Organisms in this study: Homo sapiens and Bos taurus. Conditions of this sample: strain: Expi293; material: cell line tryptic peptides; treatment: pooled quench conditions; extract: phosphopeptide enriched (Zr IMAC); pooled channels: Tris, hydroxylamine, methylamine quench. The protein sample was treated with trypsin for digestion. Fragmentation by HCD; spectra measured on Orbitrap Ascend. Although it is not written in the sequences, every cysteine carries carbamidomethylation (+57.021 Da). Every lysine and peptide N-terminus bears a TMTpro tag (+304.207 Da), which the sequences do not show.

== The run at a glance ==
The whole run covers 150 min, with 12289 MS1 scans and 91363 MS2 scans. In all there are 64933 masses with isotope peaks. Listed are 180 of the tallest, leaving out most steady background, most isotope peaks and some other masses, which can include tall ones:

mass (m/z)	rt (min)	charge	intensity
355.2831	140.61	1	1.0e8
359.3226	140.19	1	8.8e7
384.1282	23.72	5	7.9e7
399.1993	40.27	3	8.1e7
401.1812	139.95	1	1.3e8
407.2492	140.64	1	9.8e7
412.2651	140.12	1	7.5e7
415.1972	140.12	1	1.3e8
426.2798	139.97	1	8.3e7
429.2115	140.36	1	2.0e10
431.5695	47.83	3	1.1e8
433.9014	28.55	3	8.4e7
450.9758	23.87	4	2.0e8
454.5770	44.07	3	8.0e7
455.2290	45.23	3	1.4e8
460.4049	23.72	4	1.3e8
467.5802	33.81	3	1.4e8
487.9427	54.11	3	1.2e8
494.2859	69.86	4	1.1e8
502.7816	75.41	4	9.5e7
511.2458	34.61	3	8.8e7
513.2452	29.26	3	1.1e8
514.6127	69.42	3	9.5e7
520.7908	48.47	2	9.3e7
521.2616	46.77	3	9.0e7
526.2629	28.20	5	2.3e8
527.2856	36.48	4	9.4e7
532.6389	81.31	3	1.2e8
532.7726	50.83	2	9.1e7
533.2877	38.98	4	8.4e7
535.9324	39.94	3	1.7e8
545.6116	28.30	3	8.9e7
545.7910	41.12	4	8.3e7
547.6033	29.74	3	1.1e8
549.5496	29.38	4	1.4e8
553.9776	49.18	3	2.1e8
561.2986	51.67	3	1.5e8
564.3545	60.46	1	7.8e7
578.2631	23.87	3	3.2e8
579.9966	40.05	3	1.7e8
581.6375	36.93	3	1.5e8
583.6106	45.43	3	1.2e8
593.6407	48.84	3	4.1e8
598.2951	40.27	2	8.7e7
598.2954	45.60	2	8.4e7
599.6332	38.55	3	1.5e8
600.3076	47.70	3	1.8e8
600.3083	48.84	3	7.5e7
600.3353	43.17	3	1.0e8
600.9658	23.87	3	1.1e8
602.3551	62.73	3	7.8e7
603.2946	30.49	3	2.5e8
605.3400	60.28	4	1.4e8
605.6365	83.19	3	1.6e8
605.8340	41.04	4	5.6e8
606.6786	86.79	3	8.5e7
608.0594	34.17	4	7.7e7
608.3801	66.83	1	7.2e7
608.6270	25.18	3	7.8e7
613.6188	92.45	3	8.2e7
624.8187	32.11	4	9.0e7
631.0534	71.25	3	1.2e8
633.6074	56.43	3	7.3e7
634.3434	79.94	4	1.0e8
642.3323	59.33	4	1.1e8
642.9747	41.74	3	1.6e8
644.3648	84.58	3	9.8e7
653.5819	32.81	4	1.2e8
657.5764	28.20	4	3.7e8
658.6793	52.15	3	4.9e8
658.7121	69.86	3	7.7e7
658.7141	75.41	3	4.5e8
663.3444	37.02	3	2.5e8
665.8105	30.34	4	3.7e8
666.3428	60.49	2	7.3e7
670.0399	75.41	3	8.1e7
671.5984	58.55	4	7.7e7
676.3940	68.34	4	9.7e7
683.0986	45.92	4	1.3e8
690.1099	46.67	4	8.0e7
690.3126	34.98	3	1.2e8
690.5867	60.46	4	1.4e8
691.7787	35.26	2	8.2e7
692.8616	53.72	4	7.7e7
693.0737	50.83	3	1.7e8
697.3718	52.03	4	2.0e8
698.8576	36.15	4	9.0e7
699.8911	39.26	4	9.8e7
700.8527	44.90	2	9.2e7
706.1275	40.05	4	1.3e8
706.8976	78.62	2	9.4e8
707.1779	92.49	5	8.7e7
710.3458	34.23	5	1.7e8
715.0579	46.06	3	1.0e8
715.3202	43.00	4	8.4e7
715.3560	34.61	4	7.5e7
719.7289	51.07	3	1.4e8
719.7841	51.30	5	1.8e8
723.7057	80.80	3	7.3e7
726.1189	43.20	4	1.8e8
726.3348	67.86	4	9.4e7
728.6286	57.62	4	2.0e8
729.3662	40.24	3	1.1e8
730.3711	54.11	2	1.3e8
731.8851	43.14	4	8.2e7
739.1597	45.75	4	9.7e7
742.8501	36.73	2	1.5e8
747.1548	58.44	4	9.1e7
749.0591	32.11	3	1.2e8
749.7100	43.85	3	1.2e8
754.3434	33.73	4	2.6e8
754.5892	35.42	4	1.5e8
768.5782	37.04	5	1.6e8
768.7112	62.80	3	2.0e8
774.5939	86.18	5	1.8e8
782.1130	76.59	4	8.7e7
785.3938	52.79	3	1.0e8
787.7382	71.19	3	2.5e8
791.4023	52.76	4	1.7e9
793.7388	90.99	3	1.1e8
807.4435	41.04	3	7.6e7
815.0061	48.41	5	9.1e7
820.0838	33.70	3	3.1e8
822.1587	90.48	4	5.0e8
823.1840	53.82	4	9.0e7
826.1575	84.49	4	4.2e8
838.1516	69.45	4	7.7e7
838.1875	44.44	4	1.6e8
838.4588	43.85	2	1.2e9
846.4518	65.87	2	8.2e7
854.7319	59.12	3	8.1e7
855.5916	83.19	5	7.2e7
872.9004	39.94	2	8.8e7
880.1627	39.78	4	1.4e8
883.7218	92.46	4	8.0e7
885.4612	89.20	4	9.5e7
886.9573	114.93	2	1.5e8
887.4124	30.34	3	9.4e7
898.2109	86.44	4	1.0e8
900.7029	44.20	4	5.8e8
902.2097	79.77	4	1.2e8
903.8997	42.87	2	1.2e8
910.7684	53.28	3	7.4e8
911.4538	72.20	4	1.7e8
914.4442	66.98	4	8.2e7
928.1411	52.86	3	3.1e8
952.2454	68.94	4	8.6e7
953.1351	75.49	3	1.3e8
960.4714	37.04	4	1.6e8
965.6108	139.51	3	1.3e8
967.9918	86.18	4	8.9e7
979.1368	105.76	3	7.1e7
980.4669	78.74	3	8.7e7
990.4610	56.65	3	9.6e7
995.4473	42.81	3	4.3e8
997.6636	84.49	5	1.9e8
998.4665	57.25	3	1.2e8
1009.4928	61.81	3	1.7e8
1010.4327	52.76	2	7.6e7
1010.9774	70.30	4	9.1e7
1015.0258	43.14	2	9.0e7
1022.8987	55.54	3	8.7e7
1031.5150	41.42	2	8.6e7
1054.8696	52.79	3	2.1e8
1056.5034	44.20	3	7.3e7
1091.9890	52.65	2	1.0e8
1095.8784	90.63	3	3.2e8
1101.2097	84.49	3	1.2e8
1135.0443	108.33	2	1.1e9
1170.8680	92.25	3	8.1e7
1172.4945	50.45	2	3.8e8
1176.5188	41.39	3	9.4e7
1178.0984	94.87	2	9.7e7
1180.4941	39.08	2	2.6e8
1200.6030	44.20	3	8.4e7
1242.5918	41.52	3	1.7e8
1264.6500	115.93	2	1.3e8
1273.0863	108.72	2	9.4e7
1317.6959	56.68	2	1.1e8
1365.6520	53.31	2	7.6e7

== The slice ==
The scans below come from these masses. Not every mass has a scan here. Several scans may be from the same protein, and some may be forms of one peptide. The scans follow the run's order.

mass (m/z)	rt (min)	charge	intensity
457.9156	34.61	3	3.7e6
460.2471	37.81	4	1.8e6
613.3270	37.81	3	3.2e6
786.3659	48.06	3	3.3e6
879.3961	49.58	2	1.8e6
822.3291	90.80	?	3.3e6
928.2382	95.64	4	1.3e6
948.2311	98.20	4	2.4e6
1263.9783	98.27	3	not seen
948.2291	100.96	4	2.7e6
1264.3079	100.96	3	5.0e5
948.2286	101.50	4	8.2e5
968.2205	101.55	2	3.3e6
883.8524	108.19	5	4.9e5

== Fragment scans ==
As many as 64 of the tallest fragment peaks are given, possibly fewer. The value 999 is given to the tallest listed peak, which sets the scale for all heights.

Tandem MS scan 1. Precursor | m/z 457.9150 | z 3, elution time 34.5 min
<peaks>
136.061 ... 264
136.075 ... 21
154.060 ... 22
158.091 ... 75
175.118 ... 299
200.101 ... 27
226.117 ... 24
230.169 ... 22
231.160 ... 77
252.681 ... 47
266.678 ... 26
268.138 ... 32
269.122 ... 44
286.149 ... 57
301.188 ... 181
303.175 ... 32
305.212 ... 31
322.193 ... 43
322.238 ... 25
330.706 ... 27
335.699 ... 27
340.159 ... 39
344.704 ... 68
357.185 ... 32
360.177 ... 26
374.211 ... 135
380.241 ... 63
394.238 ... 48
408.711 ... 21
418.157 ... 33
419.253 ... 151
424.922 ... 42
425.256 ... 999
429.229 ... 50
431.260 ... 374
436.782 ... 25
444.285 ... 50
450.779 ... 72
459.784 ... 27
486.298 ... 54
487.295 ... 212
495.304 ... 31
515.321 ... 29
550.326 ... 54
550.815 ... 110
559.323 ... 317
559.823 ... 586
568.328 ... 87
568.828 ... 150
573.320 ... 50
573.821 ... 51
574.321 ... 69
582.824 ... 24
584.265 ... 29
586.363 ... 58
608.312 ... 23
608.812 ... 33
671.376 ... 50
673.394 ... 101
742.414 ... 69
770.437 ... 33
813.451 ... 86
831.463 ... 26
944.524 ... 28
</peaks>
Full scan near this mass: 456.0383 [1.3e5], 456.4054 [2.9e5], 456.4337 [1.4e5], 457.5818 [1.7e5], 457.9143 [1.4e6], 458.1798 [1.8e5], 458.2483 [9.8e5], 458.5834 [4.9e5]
Proposed peptide: RAS[Phospho]SVLAQR (99%)
From: Etoposide-induced protein 2.4 homolog (EI24, O14681)
Annotation:
* 425.256 = precursor-H3PO4^3
* 175.118 = y1
* 487.295 = y4
* 301.188 = b3-H3PO4^2
* 374.211 = y3
* 673.394 = y6
* 813.451 = y8-H3PO4
* 231.160 = b1^2
* 158.091 = y1-NH3
* 450.779 = b6-H3PO4^2
* 742.414 = y7-H3PO4
* 344.704 = b4-H3PO4^2
* 586.363 = y5
* 286.149 = y2-NH3
* 486.298 = b7-H3PO4^2
* 550.326 = b8-H3PO4^2
* 394.238 = b5-H3PO4^2
* 357.185 = y3-NH3
* 303.175 = y2
* 305.212 = whole tag
* 515.321 = b2-NH3
* 200.101 = int(AQ)
* 266.678 = b2^2

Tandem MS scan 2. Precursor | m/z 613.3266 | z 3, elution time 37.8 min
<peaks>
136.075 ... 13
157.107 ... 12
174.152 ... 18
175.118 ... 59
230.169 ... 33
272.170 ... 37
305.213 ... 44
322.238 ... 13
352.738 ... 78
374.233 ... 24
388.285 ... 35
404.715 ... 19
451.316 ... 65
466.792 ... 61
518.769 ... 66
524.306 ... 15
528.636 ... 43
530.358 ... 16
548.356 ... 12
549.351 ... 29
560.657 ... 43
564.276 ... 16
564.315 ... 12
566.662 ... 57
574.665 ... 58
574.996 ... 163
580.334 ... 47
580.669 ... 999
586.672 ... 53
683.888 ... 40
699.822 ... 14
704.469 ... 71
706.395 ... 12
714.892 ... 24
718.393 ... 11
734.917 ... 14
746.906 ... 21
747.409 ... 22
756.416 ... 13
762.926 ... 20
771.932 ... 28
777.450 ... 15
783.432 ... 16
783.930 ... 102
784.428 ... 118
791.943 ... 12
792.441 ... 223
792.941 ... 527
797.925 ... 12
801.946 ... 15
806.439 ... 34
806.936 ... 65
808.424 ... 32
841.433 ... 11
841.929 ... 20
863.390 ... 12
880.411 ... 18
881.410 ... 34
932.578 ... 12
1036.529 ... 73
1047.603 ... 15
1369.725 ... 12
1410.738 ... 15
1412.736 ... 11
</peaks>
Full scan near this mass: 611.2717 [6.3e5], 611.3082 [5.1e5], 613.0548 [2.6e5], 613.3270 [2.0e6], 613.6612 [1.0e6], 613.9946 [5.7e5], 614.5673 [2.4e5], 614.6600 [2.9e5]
Proposed peptide: S[Phospho]YRDLDKPR (99%)
From: Pre-mRNA-splicing factor 38A (PRPF38A, Q8NAV1)
Annotation:
* 580.669 = precursor-H3PO4^3
* 352.738 = y3^2
* 1036.529 = b6-H3PO4
* 704.469 = y3
* 518.769 = b6-H3PO4^2
* 466.792 = y5^2
* 175.118 = y1
* 305.213 = whole tag
* 683.888 = y8^2
* 272.170 = y2
* 808.424 = b4-H3PO4
* 404.715 = b4-H3PO4^2
* 530.358 = int(KP)
* 1047.603 = y6
* 524.306 = y6^2
* 734.917 = b7-H3PO4^2
* 136.075 = immonium Y
* 157.107 = y1-H2O
* 932.578 = y5

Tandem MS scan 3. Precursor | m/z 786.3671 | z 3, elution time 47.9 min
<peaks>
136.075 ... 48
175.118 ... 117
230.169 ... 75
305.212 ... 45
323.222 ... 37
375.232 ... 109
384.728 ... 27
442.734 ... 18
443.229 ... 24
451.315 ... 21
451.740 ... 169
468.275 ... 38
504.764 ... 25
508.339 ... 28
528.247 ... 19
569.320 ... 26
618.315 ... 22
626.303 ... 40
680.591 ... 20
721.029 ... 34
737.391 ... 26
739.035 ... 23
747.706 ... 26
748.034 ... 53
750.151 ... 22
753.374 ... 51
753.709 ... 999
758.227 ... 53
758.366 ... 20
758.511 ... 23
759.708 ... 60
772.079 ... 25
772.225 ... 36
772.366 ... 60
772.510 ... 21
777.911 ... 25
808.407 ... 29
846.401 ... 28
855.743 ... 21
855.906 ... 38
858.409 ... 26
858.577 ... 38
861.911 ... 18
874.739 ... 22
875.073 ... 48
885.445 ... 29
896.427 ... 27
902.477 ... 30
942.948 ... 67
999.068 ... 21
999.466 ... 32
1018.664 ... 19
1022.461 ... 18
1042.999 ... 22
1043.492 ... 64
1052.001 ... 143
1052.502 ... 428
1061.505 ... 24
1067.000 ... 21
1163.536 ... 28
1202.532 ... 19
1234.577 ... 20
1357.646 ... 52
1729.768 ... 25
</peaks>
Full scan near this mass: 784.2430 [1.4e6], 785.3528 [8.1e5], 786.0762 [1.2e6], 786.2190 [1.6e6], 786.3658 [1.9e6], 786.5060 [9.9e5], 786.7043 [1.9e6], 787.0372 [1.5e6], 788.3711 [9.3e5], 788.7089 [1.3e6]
Proposed peptide: YTIS[Phospho]QEAYDQRQDTVR (90%)
From: Tubulin-folding cofactor B (TBCB, Q99426)
Annotation:
* 753.709 = precursor-H3PO4^3
* 451.740 = y7^2
* 175.118 = y1
* 375.232 = y3
* 942.948 = b13-H3PO4^2
* 1357.646 = b9-H3PO4
* 136.075 = immonium Y
* 305.212 = whole tag
* 626.303 = y10^2
* 468.275 = b1
* 902.477 = y7
* 885.445 = y7-NH3
* 1163.536 = y9-NH3
* 896.427 = y15-H3PO4^2
* 569.320 = b2
* 443.229 = y7-NH3^2
* 618.315 = y5
* 1042.999 = b15-H3PO4^2
* 1234.577 = y10-NH3
* 528.247 = int(DQRQ)
* 442.734 = y7-H2O^2

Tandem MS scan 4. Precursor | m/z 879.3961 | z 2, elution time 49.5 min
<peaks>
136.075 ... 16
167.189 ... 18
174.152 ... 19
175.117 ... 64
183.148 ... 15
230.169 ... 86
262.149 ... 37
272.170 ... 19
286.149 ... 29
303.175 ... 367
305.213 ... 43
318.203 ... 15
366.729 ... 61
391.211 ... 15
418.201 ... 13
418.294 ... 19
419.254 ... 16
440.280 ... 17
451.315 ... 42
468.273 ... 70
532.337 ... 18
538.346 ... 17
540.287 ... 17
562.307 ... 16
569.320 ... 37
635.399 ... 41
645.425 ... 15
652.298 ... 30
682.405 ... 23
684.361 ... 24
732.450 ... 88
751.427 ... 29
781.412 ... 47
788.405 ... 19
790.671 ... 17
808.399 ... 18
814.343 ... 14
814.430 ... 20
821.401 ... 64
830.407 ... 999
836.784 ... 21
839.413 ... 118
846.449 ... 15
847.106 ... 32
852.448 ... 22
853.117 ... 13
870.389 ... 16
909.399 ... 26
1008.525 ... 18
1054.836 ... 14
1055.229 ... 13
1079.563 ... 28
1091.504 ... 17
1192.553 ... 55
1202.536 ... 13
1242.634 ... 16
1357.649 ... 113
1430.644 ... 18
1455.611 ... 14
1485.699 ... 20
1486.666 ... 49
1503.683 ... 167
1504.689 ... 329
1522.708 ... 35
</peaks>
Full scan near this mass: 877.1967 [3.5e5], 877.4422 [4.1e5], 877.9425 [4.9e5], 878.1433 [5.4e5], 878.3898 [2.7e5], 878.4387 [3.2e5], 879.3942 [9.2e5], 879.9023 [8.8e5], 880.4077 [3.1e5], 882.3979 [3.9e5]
Relative to scan 3, the neutral mass is about 599.30 Da lighter. Shared peaks include scan 3's b1, b2 and y1. Shifted by that mass: that scan's y7 to 303.175 (y2 here).
Proposed peptide: YTIS[Phospho]QEAYDQR (99%)
From: Tubulin-folding cofactor B (TBCB, Q99426)
Annotation:
* 830.407 = precursor-H3PO4^2
* 303.175 = y2
* 1357.649 = b9-H3PO4
* 468.273 = b1
* 175.117 = y1
* 1192.553 = y10-H3PO4
* 305.213 = whole tag
* 569.320 = b2
* 652.298 = y5
* 751.427 = b4-H3PO4
* 286.149 = y2-NH3
* 1079.563 = b7-H3PO4
* 909.399 = y7
* 682.405 = b3
* 1485.699 = b10-H3PO4
* 1008.525 = b6-H3PO4
* 440.280 = a1
* 1091.504 = y9-H3PO4
* 870.389 = precursor-H2O^2
* 136.075 = immonium Y
* 1455.611 = b9
* 418.201 = y3

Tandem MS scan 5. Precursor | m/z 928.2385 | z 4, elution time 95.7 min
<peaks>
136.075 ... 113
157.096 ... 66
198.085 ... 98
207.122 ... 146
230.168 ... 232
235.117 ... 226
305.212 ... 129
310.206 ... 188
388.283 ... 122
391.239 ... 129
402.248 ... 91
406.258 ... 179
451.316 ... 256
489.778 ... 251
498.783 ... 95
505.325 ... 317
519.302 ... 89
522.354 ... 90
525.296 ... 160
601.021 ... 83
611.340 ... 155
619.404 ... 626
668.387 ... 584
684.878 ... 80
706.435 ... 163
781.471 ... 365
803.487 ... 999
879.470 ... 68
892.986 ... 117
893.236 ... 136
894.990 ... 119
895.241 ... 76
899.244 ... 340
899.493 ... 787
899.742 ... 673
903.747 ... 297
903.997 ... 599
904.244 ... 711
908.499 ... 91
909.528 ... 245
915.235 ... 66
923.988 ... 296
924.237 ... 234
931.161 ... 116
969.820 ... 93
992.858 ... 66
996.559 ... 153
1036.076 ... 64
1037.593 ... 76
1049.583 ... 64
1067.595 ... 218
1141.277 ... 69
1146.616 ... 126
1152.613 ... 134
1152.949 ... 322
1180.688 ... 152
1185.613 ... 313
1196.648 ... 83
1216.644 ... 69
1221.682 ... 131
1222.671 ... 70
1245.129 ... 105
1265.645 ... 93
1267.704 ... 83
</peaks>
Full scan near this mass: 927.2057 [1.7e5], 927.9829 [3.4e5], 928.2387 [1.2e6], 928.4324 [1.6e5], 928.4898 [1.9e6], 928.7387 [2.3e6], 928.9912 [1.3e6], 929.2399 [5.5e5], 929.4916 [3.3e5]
Proposed peptide: TVYLQSALSSS[Phospho]TSAEKFPSPHPSPAK (30%); alternatively TVYLQSALSSSTS[Phospho]AEKFPSPHPSPAK (30%); alternatively TVYLQSALSS[Phospho]STSAEKFPSPHPSPAK (20%); alternatively TVYLQSALSSST[Phospho]SAEKFPSPHPSPAK (10%)
From: Etoposide-induced protein 2.4 homolog (EI24, O14681)
Annotation (first sequence):
* 803.487 = y5
* 904.244 = precursor-H3PO4^4 iso2
* 619.404 = y3
* 903.997 = precursor-H3PO4^4 iso1
* 668.387 = b3
* 781.471 = b4
* 505.325 = b2
* 903.747 = precursor-H3PO4^4
* 923.988 = precursor-NH3^4
* 451.316 = y1
* 909.528 = b5
* 924.237 = precursor-NH3^4 iso1
* 235.117 = int(PH)
* 1067.595 = b7
* 310.206 = y3^2
* 406.258 = b1
* 706.435 = y4
* 611.340 = y9^2
* 996.559 = b6
* 1180.688 = b8
* 207.122 = int(PH-CO)
* 1221.682 = y9
* 305.212 = whole tag
* 136.075 = immonium Y
* 1245.129 = b17^2
* 969.820 = b21^3
* 1265.645 = y18^2
* 402.248 = y5^2
* 522.354 = y2
* 519.302 = y7^2
* 601.021 = y11^3
* 1267.704 = b9
* 684.878 = y10^2
* 1037.593 = y7
* 1216.644 = y18-H3PO4^2
* 1049.583 = b7-H2O
* 1036.076 = y14-NH3^2

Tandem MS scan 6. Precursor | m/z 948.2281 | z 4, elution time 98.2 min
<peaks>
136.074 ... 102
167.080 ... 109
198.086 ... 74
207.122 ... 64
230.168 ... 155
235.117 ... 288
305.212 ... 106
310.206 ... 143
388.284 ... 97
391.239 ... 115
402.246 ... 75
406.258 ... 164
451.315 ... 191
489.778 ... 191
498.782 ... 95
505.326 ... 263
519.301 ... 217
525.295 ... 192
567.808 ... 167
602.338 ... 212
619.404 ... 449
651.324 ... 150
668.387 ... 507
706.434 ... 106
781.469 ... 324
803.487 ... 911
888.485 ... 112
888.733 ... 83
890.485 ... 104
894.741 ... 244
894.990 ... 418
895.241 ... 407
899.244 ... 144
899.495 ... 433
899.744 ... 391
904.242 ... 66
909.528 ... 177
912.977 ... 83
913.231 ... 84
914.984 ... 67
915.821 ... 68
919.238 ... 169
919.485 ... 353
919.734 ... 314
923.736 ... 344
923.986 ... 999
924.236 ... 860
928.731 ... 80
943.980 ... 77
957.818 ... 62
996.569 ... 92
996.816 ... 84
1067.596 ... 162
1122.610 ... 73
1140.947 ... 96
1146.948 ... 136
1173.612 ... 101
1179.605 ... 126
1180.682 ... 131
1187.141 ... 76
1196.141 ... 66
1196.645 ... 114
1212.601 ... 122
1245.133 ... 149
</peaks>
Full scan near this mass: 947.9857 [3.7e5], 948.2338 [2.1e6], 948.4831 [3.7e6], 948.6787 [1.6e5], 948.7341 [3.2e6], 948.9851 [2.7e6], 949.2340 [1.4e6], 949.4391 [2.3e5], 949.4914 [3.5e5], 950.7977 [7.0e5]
Proposed peptide: TVYLQSALSS[Phospho]STSAEKFPS[Phospho]PHPSPAK (25%); alternatively TVYLQSALSSS[Phospho]TSAEKFPS[Phospho]PHPSPAK (25%); alternatively TVYLQSALSSSTS[Phospho]AEKFPS[Phospho]PHPSPAK (20%); alternatively TVYLQSALS[Phospho]SSTSAEKFPS[Phospho]PHPSPAK (15%)
From: Etoposide-induced protein 2.4 homolog (EI24, O14681)
Annotation (first sequence):
* 923.986 = precursor-H3PO4^4 iso1
* 803.487 = y5
* 924.236 = precursor-H3PO4^4 iso2
* 668.387 = b3
* 619.404 = y3
* 923.736 = precursor-H3PO4^4
* 781.469 = b4
* 505.326 = b2
* 519.301 = y7^2
* 602.338 = y9-H3PO4^2
* 451.315 = y1
* 909.528 = b5
* 406.258 = b1
* 1067.596 = b7
* 651.324 = y9^2
* 1245.133 = b17^2
* 310.206 = y3^2
* 1180.682 = b8
* 1196.645 = b17-H3PO4^2 iso1
* 305.212 = whole tag
* 706.434 = y4
* 136.074 = immonium Y
* 943.980 = precursor-NH3^4
* 402.246 = y5^2
* 1122.610 = b16-H3PO4^2
* 1196.141 = b17-H3PO4^2

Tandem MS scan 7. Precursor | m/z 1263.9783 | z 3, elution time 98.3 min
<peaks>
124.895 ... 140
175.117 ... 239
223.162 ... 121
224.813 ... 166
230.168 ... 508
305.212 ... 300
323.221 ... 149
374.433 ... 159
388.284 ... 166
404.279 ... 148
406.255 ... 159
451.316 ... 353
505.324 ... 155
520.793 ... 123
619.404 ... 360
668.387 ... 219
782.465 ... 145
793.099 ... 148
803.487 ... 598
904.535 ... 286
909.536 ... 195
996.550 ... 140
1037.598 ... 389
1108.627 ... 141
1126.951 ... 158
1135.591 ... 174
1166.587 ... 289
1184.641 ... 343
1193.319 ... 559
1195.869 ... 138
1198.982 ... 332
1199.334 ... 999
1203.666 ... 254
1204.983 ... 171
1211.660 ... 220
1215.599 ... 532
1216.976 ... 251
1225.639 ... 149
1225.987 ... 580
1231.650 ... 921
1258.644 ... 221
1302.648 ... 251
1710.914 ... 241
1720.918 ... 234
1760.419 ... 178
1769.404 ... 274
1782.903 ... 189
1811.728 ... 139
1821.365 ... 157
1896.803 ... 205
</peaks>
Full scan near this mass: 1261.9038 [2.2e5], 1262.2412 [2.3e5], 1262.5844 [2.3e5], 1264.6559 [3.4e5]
Proposed peptide: TVYLQSALS[Phospho]SSTSAEKFPS[Phospho]PHPSPAK (25%); alternatively TVYLQS[Phospho]ALSSSTSAEKFPS[Phospho]PHPSPAK (15%); alternatively TVYLQSALSS[Phospho]STSAEKFPS[Phospho]PHPSPAK (15%); alternatively TVYLQSALSSS[Phospho]TSAEKFPS[Phospho]PHPSPAK (10%)
From: Etoposide-induced protein 2.4 homolog (EI24, O14681), if the peptide is right
Annotation (first sequence):
* 803.487 = y5
* 1037.598 = y7
* 619.404 = y3
* 451.316 = y1
* 305.212 = whole tag
* 1203.666 = y9-H3PO4
* 668.387 = b3
* 909.536 = b5
* 406.255 = b1
* 505.324 = b2
* 996.550 = b6

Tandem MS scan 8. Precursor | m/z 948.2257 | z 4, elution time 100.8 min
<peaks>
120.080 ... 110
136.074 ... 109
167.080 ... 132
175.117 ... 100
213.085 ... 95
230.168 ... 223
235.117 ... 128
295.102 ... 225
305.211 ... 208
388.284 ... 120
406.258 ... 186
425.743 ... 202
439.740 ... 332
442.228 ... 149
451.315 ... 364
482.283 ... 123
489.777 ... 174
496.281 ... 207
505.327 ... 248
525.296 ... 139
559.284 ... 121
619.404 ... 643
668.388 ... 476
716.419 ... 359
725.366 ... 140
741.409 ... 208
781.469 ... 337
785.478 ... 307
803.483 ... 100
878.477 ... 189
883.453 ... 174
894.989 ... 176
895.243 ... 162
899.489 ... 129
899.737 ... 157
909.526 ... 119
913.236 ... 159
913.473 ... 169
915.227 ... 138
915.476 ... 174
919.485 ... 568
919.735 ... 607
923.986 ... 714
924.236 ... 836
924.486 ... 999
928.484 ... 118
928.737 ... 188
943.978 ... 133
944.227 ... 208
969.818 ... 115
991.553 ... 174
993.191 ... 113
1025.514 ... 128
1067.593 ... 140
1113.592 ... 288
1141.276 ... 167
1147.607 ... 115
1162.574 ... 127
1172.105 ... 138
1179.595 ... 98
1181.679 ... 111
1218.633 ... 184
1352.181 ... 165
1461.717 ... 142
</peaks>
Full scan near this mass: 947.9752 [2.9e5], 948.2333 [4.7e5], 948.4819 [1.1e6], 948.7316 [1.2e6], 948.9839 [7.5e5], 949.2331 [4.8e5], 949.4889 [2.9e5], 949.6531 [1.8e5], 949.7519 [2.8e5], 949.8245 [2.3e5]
Proposed peptide: TVYLQS[Phospho]ALSSSTSAEKFPSPHPS[Phospho]PAK (50%); alternatively TVYLQSALSSSTSAEKFPS[Phospho]PHPS[Phospho]PAK (25%)
From: Etoposide-induced protein 2.4 homolog (EI24, O14681), if the peptide is right
Annotation (first sequence):
* 619.404 = y3
* 668.388 = b3
* 451.315 = y1
* 781.469 = b4
* 785.478 = y5-H3PO4
* 505.327 = b2
* 944.227 = precursor-NH3^4 iso1
* 305.211 = whole tag
* 406.258 = b1
* 883.453 = y5
* 442.228 = y5^2
* 943.978 = precursor-NH3^4
* 559.284 = y7^2
* 909.526 = b5
* 969.818 = b21^3
* 120.080 = immonium F
* 136.074 = immonium Y

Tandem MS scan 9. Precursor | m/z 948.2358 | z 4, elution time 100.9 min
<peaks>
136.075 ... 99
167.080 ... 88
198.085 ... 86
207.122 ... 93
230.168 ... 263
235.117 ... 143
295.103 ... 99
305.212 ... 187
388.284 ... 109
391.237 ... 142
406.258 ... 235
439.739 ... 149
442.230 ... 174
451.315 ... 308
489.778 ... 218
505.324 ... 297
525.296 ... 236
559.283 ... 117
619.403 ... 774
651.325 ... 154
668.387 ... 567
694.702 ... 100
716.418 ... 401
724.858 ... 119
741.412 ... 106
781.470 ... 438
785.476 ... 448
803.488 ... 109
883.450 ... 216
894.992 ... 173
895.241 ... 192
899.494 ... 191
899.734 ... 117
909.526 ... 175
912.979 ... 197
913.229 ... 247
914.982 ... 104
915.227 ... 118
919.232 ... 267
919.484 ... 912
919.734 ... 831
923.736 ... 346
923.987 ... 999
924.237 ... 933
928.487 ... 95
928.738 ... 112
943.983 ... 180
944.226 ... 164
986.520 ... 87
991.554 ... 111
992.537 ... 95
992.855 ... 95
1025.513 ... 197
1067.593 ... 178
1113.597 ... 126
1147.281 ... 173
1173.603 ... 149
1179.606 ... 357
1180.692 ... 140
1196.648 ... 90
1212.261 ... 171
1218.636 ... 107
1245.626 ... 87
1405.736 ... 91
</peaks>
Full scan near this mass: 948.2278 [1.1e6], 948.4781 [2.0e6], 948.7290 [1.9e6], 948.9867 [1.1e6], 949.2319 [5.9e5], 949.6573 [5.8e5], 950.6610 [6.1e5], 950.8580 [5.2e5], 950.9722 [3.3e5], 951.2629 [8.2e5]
Proposed peptide: TVYLQS[Phospho]ALSSSTSAEKFPSPHPS[Phospho]PAK (35%); alternatively TVYLQSALSS[Phospho]STSAEKFPSPHPS[Phospho]PAK (10%); alternatively TVYLQSALSSS[Phospho]TSAEKFPSPHPS[Phospho]PAK (10%); alternatively TVYLQSALSSSTS[Phospho]AEKFPSPHPS[Phospho]PAK (10%)
From: Etoposide-induced protein 2.4 homolog (EI24, O14681), if the peptide is right
Annotation (first sequence):
* 923.987 = precursor-H3PO4^4 iso1
* 924.237 = precursor-H3PO4^4 iso2
* 619.403 = y3
* 668.387 = b3
* 785.476 = y5-H3PO4
* 781.470 = b4
* 923.736 = precursor-H3PO4^4
* 451.315 = y1
* 505.324 = b2
* 406.258 = b1
* 883.450 = y5
* 305.212 = whole tag
* 909.526 = b5
* 442.230 = y5^2
* 651.325 = y9^2
* 724.858 = y10^2
* 559.283 = y7^2
* 136.075 = immonium Y

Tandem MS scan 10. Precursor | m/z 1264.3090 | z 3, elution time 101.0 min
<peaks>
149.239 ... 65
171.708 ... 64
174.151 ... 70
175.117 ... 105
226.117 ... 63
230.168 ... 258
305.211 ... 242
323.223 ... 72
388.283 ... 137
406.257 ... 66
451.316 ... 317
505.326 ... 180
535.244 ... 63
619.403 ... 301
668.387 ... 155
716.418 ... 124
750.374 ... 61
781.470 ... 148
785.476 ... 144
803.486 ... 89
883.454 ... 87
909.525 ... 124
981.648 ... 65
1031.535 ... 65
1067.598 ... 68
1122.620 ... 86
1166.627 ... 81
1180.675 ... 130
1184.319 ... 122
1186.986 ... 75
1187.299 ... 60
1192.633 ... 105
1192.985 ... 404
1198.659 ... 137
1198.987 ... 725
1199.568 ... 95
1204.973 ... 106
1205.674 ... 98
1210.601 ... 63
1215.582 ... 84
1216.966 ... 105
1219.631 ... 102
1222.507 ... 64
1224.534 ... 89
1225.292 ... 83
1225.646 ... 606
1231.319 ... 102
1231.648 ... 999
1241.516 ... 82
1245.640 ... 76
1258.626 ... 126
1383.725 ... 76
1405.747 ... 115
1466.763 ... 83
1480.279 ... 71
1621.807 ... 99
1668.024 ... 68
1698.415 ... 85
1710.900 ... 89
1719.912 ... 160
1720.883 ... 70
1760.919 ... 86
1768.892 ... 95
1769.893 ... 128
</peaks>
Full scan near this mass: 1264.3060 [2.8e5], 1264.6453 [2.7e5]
Proposed peptide: TVYLQSALSSSTSAEKFPS[Phospho]PHPS[Phospho]PAK isolated at M+1 (30%); alternatively TVYLQSALSS[Phospho]STSAEKFPSPHPS[Phospho]PAK isolated at M+1 (15%); alternatively TVYLQSALSSS[Phospho]TSAEKFPSPHPS[Phospho]PAK isolated at M+1 (10%); alternatively TVYLQSALSSSTS[Phospho]AEKFPSPHPS[Phospho]PAK isolated at M+1 (10%)
From: Etoposide-induced protein 2.4 homolog (EI24, O14681), if the peptide is right
Annotation (first sequence):
* 1231.648 = precursor-H3PO4^3 iso1
* 451.316 = y1
* 619.403 = y3
* 305.211 = whole tag
* 505.326 = b2
* 668.387 = b3
* 781.470 = b4
* 785.476 = y5-H3PO4
* 1180.675 = b8
* 909.525 = b5
* 1231.319 = precursor-H3PO4^3
* 883.454 = y5
* 1122.620 = b16-H2O^2
* 1067.598 = b7
* 406.257 = b1

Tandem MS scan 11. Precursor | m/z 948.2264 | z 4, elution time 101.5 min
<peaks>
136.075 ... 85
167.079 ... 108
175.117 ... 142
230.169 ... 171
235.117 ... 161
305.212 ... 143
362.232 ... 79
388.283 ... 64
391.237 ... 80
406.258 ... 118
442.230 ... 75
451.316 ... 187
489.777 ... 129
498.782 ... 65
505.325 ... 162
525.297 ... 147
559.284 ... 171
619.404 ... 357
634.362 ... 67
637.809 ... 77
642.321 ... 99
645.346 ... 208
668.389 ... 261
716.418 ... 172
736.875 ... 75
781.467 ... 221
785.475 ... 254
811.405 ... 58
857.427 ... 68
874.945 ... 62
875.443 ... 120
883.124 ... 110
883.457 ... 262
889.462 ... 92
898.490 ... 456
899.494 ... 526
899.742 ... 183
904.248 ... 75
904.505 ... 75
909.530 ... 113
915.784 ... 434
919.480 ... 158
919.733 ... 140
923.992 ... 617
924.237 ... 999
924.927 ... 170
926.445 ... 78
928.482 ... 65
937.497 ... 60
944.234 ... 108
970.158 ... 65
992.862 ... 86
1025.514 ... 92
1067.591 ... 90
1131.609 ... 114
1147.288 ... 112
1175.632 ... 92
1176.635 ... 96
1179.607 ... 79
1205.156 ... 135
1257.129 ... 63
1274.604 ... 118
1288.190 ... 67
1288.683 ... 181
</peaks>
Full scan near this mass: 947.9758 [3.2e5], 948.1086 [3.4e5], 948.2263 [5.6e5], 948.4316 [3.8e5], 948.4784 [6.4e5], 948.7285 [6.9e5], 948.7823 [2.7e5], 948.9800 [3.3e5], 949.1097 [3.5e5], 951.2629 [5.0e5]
Proposed peptide: TVYLQSALSSSTSAEKFPS[Phospho]PHPS[Phospho]PAK (90%)
From: Etoposide-induced protein 2.4 homolog (EI24, O14681)
Annotation:
* 619.404 = y3
* 883.457 = y5
* 668.389 = b3
* 785.475 = y5-H3PO4
* 781.467 = b4
* 451.316 = y1
* 1288.683 = b19-H3PO4^2 iso1
* 559.284 = y7^2
* 505.325 = b2
* 305.212 = whole tag
* 1205.156 = b17^2
* 406.258 = b1
* 1131.609 = b16^2
* 909.530 = b5
* 642.321 = y9-H3PO4^2
* 1067.591 = b7
* 136.075 = immonium Y
* 442.230 = y5^2
* 1288.190 = b19-H3PO4^2

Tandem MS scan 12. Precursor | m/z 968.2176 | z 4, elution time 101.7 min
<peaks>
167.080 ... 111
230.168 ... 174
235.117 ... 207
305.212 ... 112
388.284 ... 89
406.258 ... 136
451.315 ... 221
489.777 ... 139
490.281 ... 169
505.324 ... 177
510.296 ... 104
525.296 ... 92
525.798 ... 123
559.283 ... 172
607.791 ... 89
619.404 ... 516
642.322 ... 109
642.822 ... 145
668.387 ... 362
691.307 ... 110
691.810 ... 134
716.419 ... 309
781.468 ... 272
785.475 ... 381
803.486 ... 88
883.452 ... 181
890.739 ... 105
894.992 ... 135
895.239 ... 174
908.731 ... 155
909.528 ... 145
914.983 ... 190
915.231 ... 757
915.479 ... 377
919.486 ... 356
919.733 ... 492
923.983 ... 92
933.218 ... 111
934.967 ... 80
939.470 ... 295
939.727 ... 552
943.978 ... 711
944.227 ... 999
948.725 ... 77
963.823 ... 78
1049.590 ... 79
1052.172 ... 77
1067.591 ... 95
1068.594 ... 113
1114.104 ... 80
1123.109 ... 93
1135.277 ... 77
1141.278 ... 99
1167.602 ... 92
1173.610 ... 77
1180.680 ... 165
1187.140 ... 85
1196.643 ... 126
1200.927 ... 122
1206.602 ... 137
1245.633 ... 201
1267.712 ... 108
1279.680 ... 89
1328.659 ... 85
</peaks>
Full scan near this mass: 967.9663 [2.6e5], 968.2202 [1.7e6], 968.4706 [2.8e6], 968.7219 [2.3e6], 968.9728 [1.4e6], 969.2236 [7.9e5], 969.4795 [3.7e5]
Proposed peptide: TVYLQSALSSS[Phospho]TSAEKFPS[Phospho]PHPS[Phospho]PAK (25%); alternatively TVYLQSALSSSTS[Phospho]AEKFPS[Phospho]PHPS[Phospho]PAK (25%); alternatively TVYLQSALSS[Phospho]STSAEKFPS[Phospho]PHPS[Phospho]PAK (20%); alternatively TVYLQSALSSST[Phospho]SAEKFPS[Phospho]PHPS[Phospho]PAK (10%)
From: Etoposide-induced protein 2.4 homolog (EI24, O14681)
Annotation (first sequence):
* 619.404 = y3
* 785.475 = y5-H3PO4
* 668.387 = b3
* 781.468 = b4
* 451.315 = y1
* 883.452 = y5
* 505.324 = b2
* 559.283 = y7^2
* 1180.680 = b8
* 909.528 = b5
* 642.822 = y9-H3PO4^2 iso1
* 406.258 = b1
* 691.810 = y9^2 iso1
* 1068.594 = b7 iso1
* 305.212 = whole tag
* 691.307 = y9^2
* 642.322 = y9-H3PO4^2
* 1267.712 = b9
* 510.296 = y7-H3PO4^2
* 1067.591 = b7
* 1049.590 = b7-H2O

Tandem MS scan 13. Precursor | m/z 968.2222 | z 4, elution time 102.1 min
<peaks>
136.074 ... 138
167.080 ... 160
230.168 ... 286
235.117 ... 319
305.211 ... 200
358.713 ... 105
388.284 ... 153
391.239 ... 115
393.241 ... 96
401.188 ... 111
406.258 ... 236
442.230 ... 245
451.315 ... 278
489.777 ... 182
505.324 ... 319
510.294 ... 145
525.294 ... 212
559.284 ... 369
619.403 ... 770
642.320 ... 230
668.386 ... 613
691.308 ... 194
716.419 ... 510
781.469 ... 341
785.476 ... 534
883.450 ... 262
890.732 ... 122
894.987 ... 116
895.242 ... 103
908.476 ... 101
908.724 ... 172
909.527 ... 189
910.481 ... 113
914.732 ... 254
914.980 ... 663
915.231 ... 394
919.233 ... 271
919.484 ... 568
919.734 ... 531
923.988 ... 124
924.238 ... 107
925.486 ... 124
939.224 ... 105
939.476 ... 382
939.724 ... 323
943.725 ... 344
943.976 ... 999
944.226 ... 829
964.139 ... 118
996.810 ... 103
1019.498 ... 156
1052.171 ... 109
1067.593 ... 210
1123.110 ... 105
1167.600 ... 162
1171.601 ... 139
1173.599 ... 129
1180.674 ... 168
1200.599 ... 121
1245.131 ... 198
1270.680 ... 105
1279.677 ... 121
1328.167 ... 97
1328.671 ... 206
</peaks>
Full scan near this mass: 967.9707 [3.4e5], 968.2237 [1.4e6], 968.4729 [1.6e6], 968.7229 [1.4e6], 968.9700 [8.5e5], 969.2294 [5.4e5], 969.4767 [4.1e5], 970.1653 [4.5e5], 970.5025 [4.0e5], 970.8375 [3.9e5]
Proposed peptide: TVYLQS[Phospho]ALSSSTSAEKFPS[Phospho]PHPS[Phospho]PAK (20%); alternatively TVYLQSALSS[Phospho]STSAEKFPS[Phospho]PHPS[Phospho]PAK (15%); alternatively TVYLQSALSSS[Phospho]TSAEKFPS[Phospho]PHPS[Phospho]PAK (15%); alternatively TVYLQSALSSSTS[Phospho]AEKFPS[Phospho]PHPS[Phospho]PAK (15%)
From: Etoposide-induced protein 2.4 homolog (EI24, O14681), if the peptide is right
Annotation (first sequence):
* 943.976 = precursor-H3PO4^4 iso1
* 944.226 = precursor-H3PO4^4 iso2
* 619.403 = y3
* 668.386 = b3
* 785.476 = y5-H3PO4
* 559.284 = y7^2
* 943.725 = precursor-H3PO4^4
* 781.469 = b4
* 505.324 = b2
* 451.315 = y1
* 883.450 = y5
* 442.230 = y5^2
* 406.258 = b1
* 642.320 = y9-H3PO4^2
* 1328.671 = b19-H3PO4^2 iso1
* 305.211 = whole tag
* 1245.131 = b17^2
* 691.308 = y9^2
* 909.527 = b5
* 510.294 = y7-H3PO4^2
* 1171.601 = b16^2
* 136.074 = immonium Y
* 1328.167 = b19-H3PO4^2
* 393.241 = y5-H3PO4^2

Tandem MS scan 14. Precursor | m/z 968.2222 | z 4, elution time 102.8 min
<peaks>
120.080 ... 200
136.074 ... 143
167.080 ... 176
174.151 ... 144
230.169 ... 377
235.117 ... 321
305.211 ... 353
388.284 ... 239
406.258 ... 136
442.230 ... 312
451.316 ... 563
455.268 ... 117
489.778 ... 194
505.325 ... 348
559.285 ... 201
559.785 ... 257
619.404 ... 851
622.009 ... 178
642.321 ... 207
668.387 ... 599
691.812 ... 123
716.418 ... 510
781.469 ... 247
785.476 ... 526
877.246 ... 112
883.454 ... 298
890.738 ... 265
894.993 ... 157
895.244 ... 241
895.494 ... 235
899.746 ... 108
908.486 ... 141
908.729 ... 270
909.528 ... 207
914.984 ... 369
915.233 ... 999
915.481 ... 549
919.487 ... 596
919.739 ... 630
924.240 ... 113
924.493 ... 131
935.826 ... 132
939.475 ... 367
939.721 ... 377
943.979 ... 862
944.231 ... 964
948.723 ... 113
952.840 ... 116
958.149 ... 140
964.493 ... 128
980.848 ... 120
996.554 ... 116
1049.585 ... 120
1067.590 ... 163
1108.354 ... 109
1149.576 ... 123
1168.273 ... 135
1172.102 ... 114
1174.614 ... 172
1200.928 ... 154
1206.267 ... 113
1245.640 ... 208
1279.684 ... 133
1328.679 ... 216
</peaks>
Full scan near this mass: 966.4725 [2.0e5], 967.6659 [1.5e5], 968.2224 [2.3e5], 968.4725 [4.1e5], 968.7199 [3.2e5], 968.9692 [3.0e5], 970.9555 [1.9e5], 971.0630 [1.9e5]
Proposed peptide: TVYLQSALS[Phospho]SSTSAEKFPS[Phospho]PHPS[Phospho]PAK (30%); alternatively TVYLQSALSS[Phospho]STSAEKFPS[Phospho]PHPS[Phospho]PAK (15%); alternatively TVYLQSALSSS[Phospho]TSAEKFPS[Phospho]PHPS[Phospho]PAK (15%); alternatively TVYLQSALSSSTS[Phospho]AEKFPS[Phospho]PHPS[Phospho]PAK (15%)
From: Etoposide-induced protein 2.4 homolog (EI24, O14681), if the peptide is right
Annotation (first sequence):
* 619.404 = y3
* 668.387 = b3
* 451.316 = y1
* 785.476 = y5-H3PO4
* 305.211 = whole tag
* 505.325 = b2
* 442.230 = y5^2
* 883.454 = y5
* 559.785 = y7^2 iso1
* 781.469 = b4
* 909.528 = b5
* 642.321 = y9-H3PO4^2
* 559.285 = y7^2
* 120.080 = immonium F
* 1067.590 = b7
* 136.074 = immonium Y
* 406.258 = b1
* 1049.585 = b7-H2O
* 996.554 = b6

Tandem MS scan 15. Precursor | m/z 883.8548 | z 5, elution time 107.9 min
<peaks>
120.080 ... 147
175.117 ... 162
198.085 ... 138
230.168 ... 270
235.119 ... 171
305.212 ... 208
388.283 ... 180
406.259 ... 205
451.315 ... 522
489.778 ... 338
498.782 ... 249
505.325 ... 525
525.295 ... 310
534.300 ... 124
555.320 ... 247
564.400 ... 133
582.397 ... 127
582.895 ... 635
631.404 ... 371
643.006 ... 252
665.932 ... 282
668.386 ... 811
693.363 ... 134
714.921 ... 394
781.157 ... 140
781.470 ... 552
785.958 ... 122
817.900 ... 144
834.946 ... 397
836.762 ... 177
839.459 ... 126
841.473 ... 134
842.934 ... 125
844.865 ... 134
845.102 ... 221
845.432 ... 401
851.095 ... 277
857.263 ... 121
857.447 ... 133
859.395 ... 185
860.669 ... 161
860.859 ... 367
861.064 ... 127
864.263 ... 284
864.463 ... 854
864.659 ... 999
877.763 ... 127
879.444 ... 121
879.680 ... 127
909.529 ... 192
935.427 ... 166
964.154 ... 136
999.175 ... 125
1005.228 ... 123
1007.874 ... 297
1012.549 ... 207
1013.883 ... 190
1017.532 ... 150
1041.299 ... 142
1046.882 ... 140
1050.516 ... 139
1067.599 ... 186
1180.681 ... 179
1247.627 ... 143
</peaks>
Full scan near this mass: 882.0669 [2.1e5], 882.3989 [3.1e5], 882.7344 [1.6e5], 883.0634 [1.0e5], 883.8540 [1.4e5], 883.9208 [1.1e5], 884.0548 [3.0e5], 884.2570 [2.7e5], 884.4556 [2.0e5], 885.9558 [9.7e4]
Proposed peptide: TVYLQSALSS[Phospho]STSAEKFPS[Phospho]PHPS[Phospho]PAKLK (15%); alternatively TVYLQSALSSS[Phospho]TSAEKFPS[Phospho]PHPS[Phospho]PAKLK (15%); alternatively TVYLQSALSSSTS[Phospho]AEKFPS[Phospho]PHPS[Phospho]PAKLK (15%); alternatively TVYLQSALS[Phospho]SSTSAEKFPS[Phospho]PHPS[Phospho]PAKLK (10%)
From: Etoposide-induced protein 2.4 homolog (EI24, O14681), if the peptide is right
Annotation (first sequence):
* 864.659 = precursor-H3PO4^5 iso2
* 864.463 = precursor-H3PO4^5 iso1
* 668.386 = b3
* 582.895 = y5^2
* 781.470 = b4
* 505.325 = b2
* 451.315 = y1
* 714.921 = y7^2
* 864.263 = precursor-H3PO4^5
* 665.932 = y7-H3PO4^2
* 643.006 = y11^3
* 305.212 = whole tag
* 406.259 = b1
* 909.529 = b5
* 1067.599 = b7
* 1180.681 = b8
* 120.080 = immonium F
* 564.400 = y2

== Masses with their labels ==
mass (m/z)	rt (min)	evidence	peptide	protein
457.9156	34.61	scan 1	RAS[Phospho]SVLAQR	EI24
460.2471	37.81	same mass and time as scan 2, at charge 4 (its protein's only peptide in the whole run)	S[Phospho]YRDLDKPR	PRPF38A (rests on one peptide)
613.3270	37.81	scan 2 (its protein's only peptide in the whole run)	S[Phospho]YRDLDKPR	PRPF38A (rests on one peptide)
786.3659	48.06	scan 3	YTIS[Phospho]QEAYDQRQDTVR	TBCB
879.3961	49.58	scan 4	YTIS[Phospho]QEAYDQR	TBCB
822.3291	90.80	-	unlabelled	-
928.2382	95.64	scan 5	TVYLQSALSSS[Phospho]TSAEKFPSPHPSPAK (site uncertain)	EI24
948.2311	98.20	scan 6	TVYLQSALSS[Phospho]STSAEKFPS[Phospho]PHPSPAK (site uncertain)	EI24
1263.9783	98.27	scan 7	TVYLQSALS[Phospho]SSTSAEKFPS[Phospho]PHPSPAK (only a guess)	EI24, if the peptide is right
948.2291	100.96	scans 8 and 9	TVYLQS[Phospho]ALSSSTSAEKFPSPHPS[Phospho]PAK (uncertain)	EI24, if the peptide is right
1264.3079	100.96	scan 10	TVYLQSALSSSTSAEKFPS[Phospho]PHPS[Phospho]PAK isolated at M+1 (only a guess)	EI24, if the peptide is right
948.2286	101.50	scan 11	TVYLQSALSSSTSAEKFPS[Phospho]PHPS[Phospho]PAK	EI24
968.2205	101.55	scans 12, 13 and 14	TVYLQSALS[Phospho]SSTSAEKFPS[Phospho]PHPS[Phospho]PAK (only a guess)	EI24, if the peptide is right
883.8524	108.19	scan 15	TVYLQSALSS[Phospho]STSAEKFPS[Phospho]PHPS[Phospho]PAKLK (only a guess)	EI24, if the peptide is right

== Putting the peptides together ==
- Scans 1, 5, 6, 11 and 12: 2 peptides of Etoposide-induced protein 2.4 homolog (EI24, O14681). These scans cover residues 44-52 and 308-333 of its 340 residues. Scans 7, 8, 9, 10, 13, 14 and 15 may belong here too.
- Scans 3 and 4: 2 peptides of Tubulin-folding cofactor B (TBCB, Q99426). These scans cover residues 107-122 of its 244 residues.